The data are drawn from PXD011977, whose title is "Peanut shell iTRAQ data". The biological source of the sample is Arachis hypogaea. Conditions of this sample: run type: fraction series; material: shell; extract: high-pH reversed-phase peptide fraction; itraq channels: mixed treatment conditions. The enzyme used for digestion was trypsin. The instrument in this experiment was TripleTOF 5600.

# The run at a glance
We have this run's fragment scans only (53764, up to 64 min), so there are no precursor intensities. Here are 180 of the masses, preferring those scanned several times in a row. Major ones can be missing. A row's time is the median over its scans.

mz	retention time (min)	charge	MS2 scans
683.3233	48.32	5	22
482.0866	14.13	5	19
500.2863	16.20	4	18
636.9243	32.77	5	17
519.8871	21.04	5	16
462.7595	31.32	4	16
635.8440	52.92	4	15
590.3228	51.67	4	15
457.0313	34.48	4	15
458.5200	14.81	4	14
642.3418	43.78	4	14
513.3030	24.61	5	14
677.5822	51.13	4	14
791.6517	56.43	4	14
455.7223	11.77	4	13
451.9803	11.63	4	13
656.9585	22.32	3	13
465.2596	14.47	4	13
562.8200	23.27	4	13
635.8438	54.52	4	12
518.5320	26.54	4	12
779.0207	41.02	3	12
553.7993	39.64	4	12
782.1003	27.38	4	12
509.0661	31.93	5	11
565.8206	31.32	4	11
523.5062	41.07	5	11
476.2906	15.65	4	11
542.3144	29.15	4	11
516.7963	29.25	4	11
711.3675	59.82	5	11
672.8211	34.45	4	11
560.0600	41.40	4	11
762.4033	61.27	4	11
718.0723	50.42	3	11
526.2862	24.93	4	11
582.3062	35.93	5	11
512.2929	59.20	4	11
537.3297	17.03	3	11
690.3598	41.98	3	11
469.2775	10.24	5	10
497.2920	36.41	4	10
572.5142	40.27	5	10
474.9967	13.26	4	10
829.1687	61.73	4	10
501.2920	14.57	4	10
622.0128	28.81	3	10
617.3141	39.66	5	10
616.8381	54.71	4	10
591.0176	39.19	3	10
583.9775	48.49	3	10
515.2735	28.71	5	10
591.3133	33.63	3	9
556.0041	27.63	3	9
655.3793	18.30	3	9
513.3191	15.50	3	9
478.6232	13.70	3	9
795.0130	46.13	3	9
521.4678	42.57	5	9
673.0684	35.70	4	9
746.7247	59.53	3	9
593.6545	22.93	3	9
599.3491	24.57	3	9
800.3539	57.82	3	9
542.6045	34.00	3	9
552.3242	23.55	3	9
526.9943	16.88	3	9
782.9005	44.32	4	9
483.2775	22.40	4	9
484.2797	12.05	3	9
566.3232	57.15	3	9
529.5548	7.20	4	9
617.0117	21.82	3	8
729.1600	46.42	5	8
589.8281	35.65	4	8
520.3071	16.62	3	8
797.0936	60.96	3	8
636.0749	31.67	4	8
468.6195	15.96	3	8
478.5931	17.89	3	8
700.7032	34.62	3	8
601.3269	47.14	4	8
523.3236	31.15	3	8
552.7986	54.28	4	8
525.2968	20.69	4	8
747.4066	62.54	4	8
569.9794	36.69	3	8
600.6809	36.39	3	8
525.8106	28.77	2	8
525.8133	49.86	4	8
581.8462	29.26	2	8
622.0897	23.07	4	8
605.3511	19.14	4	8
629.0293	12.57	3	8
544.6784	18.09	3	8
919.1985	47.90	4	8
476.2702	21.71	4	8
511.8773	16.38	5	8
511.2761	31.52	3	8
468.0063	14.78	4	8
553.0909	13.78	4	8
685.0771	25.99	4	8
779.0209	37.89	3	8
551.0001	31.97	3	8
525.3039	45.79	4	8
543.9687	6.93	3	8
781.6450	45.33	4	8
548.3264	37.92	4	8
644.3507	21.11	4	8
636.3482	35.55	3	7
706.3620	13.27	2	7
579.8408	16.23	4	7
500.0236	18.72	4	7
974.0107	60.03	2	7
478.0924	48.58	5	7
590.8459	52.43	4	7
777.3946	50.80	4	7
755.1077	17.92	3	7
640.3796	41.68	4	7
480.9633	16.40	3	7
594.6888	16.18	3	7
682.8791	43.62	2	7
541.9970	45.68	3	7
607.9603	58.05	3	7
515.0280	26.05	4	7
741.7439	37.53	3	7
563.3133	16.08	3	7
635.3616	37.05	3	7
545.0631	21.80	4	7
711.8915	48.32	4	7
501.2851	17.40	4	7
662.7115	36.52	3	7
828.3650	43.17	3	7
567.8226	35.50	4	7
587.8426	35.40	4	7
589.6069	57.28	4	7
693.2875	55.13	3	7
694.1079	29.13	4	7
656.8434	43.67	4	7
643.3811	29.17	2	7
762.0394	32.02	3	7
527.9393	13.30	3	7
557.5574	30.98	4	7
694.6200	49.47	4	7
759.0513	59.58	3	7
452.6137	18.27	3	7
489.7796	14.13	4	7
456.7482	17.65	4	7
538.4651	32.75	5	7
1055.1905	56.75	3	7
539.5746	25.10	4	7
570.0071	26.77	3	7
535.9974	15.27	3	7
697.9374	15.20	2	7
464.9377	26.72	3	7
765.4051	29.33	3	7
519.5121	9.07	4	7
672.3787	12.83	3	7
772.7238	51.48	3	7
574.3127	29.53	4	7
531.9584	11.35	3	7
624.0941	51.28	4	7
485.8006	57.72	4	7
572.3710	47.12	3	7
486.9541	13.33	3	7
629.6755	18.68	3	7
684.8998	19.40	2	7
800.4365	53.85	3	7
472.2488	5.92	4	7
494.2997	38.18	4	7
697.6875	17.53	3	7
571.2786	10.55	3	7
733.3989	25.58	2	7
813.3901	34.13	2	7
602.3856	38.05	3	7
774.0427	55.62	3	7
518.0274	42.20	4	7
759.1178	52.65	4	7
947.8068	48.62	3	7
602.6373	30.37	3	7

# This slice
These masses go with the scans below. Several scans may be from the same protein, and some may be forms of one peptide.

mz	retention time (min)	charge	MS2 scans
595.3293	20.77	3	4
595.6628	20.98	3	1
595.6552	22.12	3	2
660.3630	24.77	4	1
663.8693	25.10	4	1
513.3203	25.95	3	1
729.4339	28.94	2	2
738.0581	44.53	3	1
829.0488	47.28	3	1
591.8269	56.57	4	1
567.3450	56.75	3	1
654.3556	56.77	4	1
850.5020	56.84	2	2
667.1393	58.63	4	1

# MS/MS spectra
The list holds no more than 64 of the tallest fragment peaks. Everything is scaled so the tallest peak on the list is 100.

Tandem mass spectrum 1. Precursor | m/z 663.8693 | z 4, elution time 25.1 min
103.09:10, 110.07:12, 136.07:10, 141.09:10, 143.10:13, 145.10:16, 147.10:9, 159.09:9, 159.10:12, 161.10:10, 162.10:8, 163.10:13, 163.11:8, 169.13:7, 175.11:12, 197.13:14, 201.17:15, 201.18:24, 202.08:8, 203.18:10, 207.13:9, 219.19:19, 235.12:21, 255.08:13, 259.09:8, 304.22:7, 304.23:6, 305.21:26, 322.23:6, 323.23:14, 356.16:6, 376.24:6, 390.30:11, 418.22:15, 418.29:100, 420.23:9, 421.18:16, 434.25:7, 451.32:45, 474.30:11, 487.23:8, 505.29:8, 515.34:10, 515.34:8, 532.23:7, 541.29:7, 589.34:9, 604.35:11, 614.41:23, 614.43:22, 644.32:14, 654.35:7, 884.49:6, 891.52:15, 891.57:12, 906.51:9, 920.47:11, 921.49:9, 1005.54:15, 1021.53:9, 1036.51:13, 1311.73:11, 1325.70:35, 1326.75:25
Likeliest peptide: (itraq8)-IPVISNVDAQPHADPETIK(itraq8)
Confidence: probable
From: a variant or close relative of Malonyl-CoA:ACP transacylase (MAT) domain-containing protein (Ahy_A01g004327, A0A445EVS9)
Ions assigned:
418.29 b1
451.32 y1
305.21 cleaved tag
614.41 b3
891.52 y5
1036.51 b17-NH3++
390.30 a1
515.34 b2

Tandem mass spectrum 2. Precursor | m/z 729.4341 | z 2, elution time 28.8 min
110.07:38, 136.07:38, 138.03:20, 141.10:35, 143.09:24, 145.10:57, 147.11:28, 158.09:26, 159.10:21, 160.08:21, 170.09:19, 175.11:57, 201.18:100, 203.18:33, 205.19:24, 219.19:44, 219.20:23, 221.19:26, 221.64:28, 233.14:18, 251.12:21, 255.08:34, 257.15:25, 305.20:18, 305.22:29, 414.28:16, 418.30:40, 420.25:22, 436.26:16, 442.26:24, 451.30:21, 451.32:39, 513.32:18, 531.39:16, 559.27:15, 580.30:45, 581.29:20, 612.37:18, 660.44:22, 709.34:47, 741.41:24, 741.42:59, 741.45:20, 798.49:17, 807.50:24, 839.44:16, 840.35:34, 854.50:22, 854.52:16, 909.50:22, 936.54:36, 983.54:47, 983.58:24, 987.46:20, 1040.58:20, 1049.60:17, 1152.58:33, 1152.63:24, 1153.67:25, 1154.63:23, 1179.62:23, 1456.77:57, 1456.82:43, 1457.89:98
Likeliest peptide: no peptide assigned

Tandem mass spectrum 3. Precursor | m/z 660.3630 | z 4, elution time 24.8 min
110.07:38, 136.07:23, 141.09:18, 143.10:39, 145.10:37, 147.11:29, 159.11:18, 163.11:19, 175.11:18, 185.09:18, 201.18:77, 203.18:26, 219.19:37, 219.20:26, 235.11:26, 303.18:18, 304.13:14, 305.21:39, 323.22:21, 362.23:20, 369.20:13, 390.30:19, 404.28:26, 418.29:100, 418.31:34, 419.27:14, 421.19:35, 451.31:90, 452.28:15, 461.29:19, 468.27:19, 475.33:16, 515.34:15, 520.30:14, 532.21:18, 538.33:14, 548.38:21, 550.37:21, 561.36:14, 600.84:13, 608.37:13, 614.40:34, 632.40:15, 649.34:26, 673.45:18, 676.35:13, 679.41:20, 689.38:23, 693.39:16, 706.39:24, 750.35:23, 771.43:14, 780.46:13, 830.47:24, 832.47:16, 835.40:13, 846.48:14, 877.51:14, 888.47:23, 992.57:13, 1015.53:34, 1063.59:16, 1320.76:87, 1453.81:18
Likeliest peptide: (itraq8)-IPVISNVDAQPHADPDTIK(itraq8)
Confidence: probable
From: Malonyl-CoA:ACP transacylase (MAT) domain-containing protein (Ahy_A01g004327, A0A445EVS9)
Ions assigned:
418.29 b1
451.31 y1
305.21 cleaved tag
110.07 imm H
614.40 b3
649.34 y9++
390.30 a1
1063.59 y7
515.34 b2
877.51 y5
992.57 y6
780.46 y4
600.84 y8++

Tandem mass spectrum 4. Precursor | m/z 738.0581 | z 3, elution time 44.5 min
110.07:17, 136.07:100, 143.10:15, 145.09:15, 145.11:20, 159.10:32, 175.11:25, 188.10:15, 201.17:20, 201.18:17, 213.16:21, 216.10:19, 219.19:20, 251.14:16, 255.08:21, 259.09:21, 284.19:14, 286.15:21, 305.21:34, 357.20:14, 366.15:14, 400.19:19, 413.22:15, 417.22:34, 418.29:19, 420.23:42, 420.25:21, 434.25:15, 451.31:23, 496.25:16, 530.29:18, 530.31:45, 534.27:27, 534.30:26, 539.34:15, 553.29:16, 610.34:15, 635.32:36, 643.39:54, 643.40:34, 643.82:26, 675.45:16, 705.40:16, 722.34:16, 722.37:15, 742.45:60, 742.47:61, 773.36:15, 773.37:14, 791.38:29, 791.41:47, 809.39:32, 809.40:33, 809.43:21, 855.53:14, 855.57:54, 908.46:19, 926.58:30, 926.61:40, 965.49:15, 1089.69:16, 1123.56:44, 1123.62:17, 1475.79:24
Likeliest peptide: (itraq8)-DNTSSVTNYALVILNQR
Confidence: confident
From: Thiamine pyrophosphokinase (Ahy_A02g005070, A0A445E5W9)
Ions assigned:
742.45 y6
643.39 y5
530.31 y4
1123.56 b8
635.32 b3
417.22 y3
809.39 b5
926.58 y8
791.38 b5-H2O
534.27 b2
286.15 y2-NH3
400.19 y3-NH3
908.46 b6
722.37 b4
855.53 y7

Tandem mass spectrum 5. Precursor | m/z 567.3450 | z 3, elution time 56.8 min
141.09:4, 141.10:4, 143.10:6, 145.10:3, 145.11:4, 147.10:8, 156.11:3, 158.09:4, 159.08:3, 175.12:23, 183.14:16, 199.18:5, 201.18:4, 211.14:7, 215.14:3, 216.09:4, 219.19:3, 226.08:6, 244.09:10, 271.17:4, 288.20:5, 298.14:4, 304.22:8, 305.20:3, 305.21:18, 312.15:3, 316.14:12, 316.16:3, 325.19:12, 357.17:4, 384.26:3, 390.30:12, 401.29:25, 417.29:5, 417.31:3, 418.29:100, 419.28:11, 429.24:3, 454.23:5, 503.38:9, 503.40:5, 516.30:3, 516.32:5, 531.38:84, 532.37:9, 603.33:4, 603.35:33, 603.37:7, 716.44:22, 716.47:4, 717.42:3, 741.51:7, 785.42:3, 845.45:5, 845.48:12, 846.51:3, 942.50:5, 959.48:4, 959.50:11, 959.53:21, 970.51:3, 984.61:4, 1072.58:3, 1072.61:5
Likeliest peptide: (itraq8)-LLPLNELSDLIR
Confidence: confident
From: phenylalanine--tRNA ligase (Ahy_A01g000278, A0A445EJS6)
Ions assigned:
418.29 b1
531.38 b2
603.35 y5
401.29 y3
716.44 y6
959.53 y8
325.19 internal PLN
390.30 a1
845.48 y7
503.38 a2
741.51 b4
516.32 y4
1072.61 y9
288.20 y2
942.50 y8-NH3
271.17 y2-NH3
984.61 b6
158.09 y1-NH3
384.26 y3-NH3
429.24 internal LSDL

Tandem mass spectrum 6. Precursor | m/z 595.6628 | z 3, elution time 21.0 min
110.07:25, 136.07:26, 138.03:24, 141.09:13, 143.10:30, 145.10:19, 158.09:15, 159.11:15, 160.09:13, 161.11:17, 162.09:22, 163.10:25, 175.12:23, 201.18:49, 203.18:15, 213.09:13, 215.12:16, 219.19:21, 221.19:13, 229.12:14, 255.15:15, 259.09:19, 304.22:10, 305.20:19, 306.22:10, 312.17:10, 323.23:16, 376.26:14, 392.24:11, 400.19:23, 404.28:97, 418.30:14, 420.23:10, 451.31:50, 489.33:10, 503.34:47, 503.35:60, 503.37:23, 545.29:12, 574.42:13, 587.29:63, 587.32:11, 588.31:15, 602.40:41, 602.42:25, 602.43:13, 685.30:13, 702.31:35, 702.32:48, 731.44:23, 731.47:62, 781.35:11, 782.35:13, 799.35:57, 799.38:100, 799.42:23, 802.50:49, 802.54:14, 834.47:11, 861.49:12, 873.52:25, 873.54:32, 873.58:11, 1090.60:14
Likeliest peptide: (itraq8)-VVVEAALPN(deam)GNSGPR
Confidence: confident
From: Protein KAKU4 (Ahy_B08g089639, A0A444XYE4)
Ions assigned:
799.38 y8
404.28 b1
587.29 y6
731.47 b4
503.35 b2
802.50 b5
702.32 y7
873.54 b6
602.42 b3
400.19 y8++
158.09 y1-NH3
255.15 y2-NH3
229.12 internal VE
574.42 a3
782.35 y8-NH3
685.30 y7-NH3
781.35 y8-H2O
312.17 y3-NH3

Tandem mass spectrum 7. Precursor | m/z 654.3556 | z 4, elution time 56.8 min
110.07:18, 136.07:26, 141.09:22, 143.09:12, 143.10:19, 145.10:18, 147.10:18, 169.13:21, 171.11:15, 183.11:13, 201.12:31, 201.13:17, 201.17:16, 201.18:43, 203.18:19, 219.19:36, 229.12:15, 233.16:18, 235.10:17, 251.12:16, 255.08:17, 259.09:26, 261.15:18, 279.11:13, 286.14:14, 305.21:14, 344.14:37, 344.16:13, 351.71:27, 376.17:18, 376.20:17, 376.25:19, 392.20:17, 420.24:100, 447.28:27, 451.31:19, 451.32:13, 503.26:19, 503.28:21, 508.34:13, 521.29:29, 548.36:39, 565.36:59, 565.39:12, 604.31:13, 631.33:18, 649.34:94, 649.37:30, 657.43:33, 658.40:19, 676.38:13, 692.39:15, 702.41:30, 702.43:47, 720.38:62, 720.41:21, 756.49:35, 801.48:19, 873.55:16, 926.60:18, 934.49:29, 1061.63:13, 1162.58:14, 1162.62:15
Likeliest peptide: (itraq8)-DTQAVDLDFLMFLVHGGK(itraq8)
Confidence: confident
From: O-methyltransferase domain-containing protein (Ahy_B10g106469, A0A444XAY6)
Ions assigned:
420.24 b1
649.34 b3
720.38 b4
565.36 y3
344.14 internal DLD
521.29 b2
351.71 y4++
801.48 y5
631.33 b3-H2O
692.39 a4
286.14 internal AVD
305.21 cleaved tag
1162.58 b8
451.32 y1
1061.63 y7
508.34 y2

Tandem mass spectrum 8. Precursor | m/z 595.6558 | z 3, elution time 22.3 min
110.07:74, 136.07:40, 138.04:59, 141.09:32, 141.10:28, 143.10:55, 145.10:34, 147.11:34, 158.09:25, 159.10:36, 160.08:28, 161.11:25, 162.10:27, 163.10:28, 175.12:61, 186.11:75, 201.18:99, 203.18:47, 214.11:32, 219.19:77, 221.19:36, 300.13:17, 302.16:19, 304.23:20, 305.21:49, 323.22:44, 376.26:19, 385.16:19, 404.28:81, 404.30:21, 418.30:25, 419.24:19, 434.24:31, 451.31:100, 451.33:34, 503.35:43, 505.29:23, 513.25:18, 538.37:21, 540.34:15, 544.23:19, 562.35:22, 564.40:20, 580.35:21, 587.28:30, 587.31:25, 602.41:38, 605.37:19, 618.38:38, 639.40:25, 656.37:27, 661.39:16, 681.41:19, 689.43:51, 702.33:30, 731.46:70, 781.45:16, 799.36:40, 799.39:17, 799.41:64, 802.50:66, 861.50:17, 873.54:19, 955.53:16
Same precursor as scan 6. Shared peaks include that scan's b1, b2, b4, b5, b6, y6 and y7.
Likeliest peptide: (itraq8)-VVVEAALPN(deam)GNSGPR
Confidence: probable
From: Protein KAKU4 (Ahy_B08g089639, A0A444XYE4)
Ions assigned:
404.28 b1
731.46 b4
802.50 b5
175.12 y1
305.21 cleaved tag
503.35 b2
799.36 y8
602.41 b3
587.28 y6
702.33 y7
158.09 y1-NH3
873.54 b6

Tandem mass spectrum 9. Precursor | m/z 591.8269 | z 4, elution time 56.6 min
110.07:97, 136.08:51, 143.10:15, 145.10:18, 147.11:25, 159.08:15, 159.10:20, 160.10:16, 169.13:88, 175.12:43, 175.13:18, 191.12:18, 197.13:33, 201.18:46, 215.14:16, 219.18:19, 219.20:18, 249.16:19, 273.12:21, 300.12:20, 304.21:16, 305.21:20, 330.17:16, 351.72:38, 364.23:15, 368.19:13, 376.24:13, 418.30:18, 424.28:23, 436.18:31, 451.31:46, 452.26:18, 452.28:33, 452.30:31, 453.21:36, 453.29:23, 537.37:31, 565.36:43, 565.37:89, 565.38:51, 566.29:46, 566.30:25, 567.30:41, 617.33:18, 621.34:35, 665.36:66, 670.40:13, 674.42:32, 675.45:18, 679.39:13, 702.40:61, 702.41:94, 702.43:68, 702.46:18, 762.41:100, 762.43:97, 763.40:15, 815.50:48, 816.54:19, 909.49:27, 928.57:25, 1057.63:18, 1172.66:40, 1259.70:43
Likeliest peptide: (itraq8)-FLHIIEDSPVFPVIYDR
Confidence: confident
From: phenylalanine--tRNA ligase (Ahy_A01g000278, A0A445EJS6)
Ions assigned:
762.41 y6
110.07 imm H
565.37 b2
702.43 b3
665.36 y5
136.08 imm Y
815.50 b4
566.29 y4
1259.70 b8
1172.66 b7
453.21 y3
621.34 b8-H2O++
452.28 b1
674.42 a3
537.37 a2
436.18 y3-NH3
909.49 y7
928.57 b5
424.28 a1
273.12 y2-NH3
300.12 internal DSP
1057.63 b6

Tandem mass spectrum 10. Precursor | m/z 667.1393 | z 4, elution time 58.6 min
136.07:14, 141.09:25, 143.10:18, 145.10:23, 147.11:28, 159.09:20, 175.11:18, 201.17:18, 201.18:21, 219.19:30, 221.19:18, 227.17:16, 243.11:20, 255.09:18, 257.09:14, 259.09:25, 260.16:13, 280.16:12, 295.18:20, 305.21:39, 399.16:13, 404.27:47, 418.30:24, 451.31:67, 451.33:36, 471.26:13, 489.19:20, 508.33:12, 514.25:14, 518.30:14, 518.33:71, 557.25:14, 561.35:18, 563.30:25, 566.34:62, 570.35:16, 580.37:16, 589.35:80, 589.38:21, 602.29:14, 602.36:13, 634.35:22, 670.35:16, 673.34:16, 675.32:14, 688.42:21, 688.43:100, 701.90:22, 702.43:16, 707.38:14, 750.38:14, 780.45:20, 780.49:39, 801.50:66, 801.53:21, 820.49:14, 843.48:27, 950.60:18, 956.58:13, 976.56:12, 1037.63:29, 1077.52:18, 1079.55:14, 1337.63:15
Likeliest peptide: (itraq8)-VNAVLLTDSNALLSGILTDK(itraq8)
Confidence: probable
From: CBS domain-containing protein (Ahy_B08g089189, A0A444XX19)
Ions assigned:
688.43 b4
589.35 b3
518.33 b2
801.50 b5
566.34 y2
404.27 b1
451.33 y1
1037.63 y7

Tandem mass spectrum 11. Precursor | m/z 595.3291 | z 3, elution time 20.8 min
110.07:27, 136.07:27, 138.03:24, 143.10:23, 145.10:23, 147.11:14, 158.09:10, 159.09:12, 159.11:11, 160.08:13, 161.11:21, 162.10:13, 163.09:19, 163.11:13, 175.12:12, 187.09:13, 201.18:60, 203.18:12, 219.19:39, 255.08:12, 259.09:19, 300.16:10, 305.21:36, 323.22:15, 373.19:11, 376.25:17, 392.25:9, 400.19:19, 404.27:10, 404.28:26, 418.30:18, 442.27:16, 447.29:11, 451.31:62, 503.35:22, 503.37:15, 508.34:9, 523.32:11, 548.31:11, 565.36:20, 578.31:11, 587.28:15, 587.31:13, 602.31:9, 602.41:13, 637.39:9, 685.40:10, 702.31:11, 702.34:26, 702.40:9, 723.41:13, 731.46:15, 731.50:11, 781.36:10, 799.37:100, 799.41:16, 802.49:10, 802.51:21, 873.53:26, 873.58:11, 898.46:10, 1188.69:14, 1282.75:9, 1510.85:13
Compared with scan 8, the neutral mass is about 0.98 Da lighter. The peaks in common include scan 8's b1, b2, b3, b4, b5, b6, y1 and y6.
Likeliest peptide: (itraq8)-VVVEAALPNGNSGPR
Confidence: probable
From: Protein KAKU4 (Ahy_B08g089639, A0A444XYE4)
Ions assigned:
305.21 cleaved tag
404.28 b1
873.53 b6
503.35 b2
587.28 y6
731.46 b4
602.41 b3
175.12 y1
158.09 y1-NH3
802.49 b5
781.36 y8-NH3

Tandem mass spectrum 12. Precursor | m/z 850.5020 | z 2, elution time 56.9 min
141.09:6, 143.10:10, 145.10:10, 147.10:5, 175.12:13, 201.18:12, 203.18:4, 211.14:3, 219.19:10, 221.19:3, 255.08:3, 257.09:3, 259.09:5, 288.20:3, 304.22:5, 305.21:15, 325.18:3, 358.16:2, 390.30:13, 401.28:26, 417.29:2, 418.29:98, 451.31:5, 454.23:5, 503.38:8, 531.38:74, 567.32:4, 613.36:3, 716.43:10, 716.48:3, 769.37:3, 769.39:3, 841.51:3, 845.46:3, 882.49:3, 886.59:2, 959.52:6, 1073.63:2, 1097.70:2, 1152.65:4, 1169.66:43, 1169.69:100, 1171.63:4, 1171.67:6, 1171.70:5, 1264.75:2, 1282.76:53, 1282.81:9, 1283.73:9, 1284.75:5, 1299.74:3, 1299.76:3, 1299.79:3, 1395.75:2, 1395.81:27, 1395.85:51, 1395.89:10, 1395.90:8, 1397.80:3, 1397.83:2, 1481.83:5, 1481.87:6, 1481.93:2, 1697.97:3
The same neutral mass as scan 5, in a different charge state and at about the same time. Recurring here: scan 5's b1, b2, y2, y3, y6, y7 and y8.
Likeliest peptide: (itraq8)-LLPLNELSDLIR
Confidence: confident
From: phenylalanine--tRNA ligase (Ahy_A01g000278, A0A445EJS6)
Ions assigned:
418.29 b1
531.38 b2
1282.76 y11
1169.66 y10
1395.81 b10-NH3
401.28 y3
390.30 a1
716.43 y6
503.38 a2
959.52 y8
454.23 internal PLNE
845.46 y7
1299.74 b9
325.18 internal PLN
841.51 precursor-H2O++
211.14 internal LP
288.20 y2
1097.70 b7

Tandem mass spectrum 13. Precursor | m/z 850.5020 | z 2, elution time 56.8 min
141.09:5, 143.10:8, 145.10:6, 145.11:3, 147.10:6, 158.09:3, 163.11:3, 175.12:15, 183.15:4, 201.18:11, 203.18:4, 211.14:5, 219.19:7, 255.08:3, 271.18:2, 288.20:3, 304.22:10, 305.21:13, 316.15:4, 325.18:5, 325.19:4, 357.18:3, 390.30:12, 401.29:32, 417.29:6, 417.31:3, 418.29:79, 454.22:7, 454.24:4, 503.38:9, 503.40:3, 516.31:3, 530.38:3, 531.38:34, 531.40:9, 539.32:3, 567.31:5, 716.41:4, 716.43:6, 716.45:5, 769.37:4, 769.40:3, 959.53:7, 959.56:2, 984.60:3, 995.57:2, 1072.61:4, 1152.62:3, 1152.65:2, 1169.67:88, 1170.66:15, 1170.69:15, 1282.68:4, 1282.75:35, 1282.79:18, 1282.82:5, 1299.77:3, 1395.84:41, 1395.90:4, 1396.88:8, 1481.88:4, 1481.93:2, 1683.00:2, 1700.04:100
The same precursor as scan 12 and at about the same time. Recurring here: that scan's b1, b2, y2, y3, y6, y8, y10 and y11.
Likeliest peptide: (itraq8)-LLPLNELSDLIR
Confidence: confident
From: phenylalanine--tRNA ligase (Ahy_A01g000278, A0A445EJS6)
Ions assigned:
1700.04 precursor
1169.67 y10
418.29 b1
1282.75 y11
531.38 b2
401.29 y3
175.12 y1
390.30 a1
503.38 a2
959.53 y8
716.43 y6
567.31 internal PLNEL
1072.61 y9
316.15 internal LSD
288.20 y2
1299.77 b9
984.60 b6
516.31 y4
1152.62 y10-NH3
357.18 internal LNE
271.18 y2-NH3

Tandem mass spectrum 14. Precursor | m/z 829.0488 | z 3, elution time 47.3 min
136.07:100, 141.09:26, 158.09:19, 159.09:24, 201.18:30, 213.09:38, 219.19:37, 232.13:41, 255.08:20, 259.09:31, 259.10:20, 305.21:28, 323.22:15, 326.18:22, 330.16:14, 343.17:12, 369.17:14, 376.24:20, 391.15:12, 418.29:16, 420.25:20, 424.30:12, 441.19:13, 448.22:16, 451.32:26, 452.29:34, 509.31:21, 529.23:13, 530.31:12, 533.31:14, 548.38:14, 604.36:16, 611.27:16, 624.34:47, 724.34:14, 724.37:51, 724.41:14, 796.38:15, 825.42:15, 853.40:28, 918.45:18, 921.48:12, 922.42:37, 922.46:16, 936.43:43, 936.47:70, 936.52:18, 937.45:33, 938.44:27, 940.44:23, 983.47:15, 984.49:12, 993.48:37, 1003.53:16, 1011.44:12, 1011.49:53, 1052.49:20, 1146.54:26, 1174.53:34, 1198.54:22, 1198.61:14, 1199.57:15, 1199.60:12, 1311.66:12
Likeliest peptide: (itraq8)-FGN(deam)GDGSAYLFDPDIYTDGR
Confidence: confident
From: FAS1 domain-containing protein (Ahy_B10g105818, A0A444X8W1)
Ions assigned:
1011.49 b8
724.37 y6
624.34 b3
922.42 b7-H2O
993.48 b8-H2O
452.29 b1
1174.53 b9
853.40 b6
1146.54 a9
940.44 b7
1198.54 y10
509.31 b2
918.45 y8-H2O
448.22 y4
796.38 b5
424.30 a1

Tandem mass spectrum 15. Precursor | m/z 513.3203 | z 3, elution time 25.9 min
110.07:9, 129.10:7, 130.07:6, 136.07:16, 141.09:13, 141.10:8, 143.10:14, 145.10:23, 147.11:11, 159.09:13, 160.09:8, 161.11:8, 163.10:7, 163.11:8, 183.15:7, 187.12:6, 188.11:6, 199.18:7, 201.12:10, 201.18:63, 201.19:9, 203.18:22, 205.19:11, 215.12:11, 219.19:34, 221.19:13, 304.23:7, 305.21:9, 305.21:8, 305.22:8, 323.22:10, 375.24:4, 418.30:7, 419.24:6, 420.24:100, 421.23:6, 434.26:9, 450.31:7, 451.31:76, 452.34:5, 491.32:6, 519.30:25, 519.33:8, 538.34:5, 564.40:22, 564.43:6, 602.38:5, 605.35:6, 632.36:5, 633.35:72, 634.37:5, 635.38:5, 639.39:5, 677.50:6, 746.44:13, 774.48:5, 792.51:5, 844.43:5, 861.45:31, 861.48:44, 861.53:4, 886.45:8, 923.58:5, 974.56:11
Likeliest peptide: (itraq8)-DVNLDLIK(itraq8)
Confidence: confident
From: T-complex protein 1 subunit epsilon (Ahy_B10g101769, A0A444X0C6)
Ions assigned:
420.24 b1
451.31 y1
633.35 b3
861.45 b5
519.30 b2
564.40 y2
746.44 b4
974.56 b6
677.50 y3
491.32 a2
605.35 a3
844.43 b5-NH3
792.51 y4

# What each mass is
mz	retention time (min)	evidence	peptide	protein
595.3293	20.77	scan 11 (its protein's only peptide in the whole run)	(itraq8)-VVVEAALPNGNSGPR	Protein KAKU4 (A0A444XYE4) (rests on one peptide)
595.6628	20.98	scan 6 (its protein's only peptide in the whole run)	(itraq8)-VVVEAALPN(deam)GNSGPR	Protein KAKU4 (A0A444XYE4) (rests on one peptide)
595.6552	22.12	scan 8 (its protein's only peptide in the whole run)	(itraq8)-VVVEAALPN(deam)GNSGPR	Protein KAKU4 (A0A444XYE4) (rests on one peptide)
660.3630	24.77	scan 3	(itraq8)-IPVISNVDAQPHADPDTIK(itraq8)	Malonyl-CoA:ACP transacylase (MAT) domain-containing protein (A0A445EVS9)
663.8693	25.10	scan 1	(itraq8)-IPVISNVDAQPHADPETIK(itraq8)	a variant or close relative of Malonyl-CoA:ACP transacylase (MAT) domain-containing protein (A0A445EVS9)
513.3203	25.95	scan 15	(itraq8)-DVNLDLIK(itraq8)	T-complex protein 1 subunit epsilon (A0A444X0C6)
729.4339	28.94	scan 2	unassigned	-
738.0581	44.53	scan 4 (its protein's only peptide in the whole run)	(itraq8)-DNTSSVTNYALVILNQR	Thiamine pyrophosphokinase (A0A445E5W9) (rests on one peptide)
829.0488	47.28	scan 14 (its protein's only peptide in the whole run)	(itraq8)-FGN(deam)GDGSAYLFDPDIYTDGR	FAS1 domain-containing protein (A0A444X8W1) (rests on one peptide)
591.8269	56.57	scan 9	(itraq8)-FLHIIEDSPVFPVIYDR	phenylalanine--tRNA ligase (A0A445EJS6)
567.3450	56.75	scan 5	(itraq8)-LLPLNELSDLIR	phenylalanine--tRNA ligase (A0A445EJS6)
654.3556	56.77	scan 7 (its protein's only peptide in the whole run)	(itraq8)-DTQAVDLDFLMFLVHGGK(itraq8)	O-methyltransferase domain-containing protein (A0A444XAY6) (rests on one peptide)
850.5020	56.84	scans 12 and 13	(itraq8)-LLPLNELSDLIR	phenylalanine--tRNA ligase (A0A445EJS6)
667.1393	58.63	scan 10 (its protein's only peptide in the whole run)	(itraq8)-VNAVLLTDSNALLSGILTDK(itraq8)	CBS domain-containing protein (A0A444XX19) (rests on one peptide)

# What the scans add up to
- Scans 1 and 3: 2 peptides of Malonyl-CoA:ACP transacylase (MAT) domain-containing protein (Ahy_A01g004327, A0A445EVS9) or of its close relatives.
- Scans 5, 9, 12 and 13: 2 peptides of phenylalanine--tRNA ligase (Ahy_A01g000278, A0A445EJS6). These scans cover residues 213-229 and 403-414 of its 614 residues.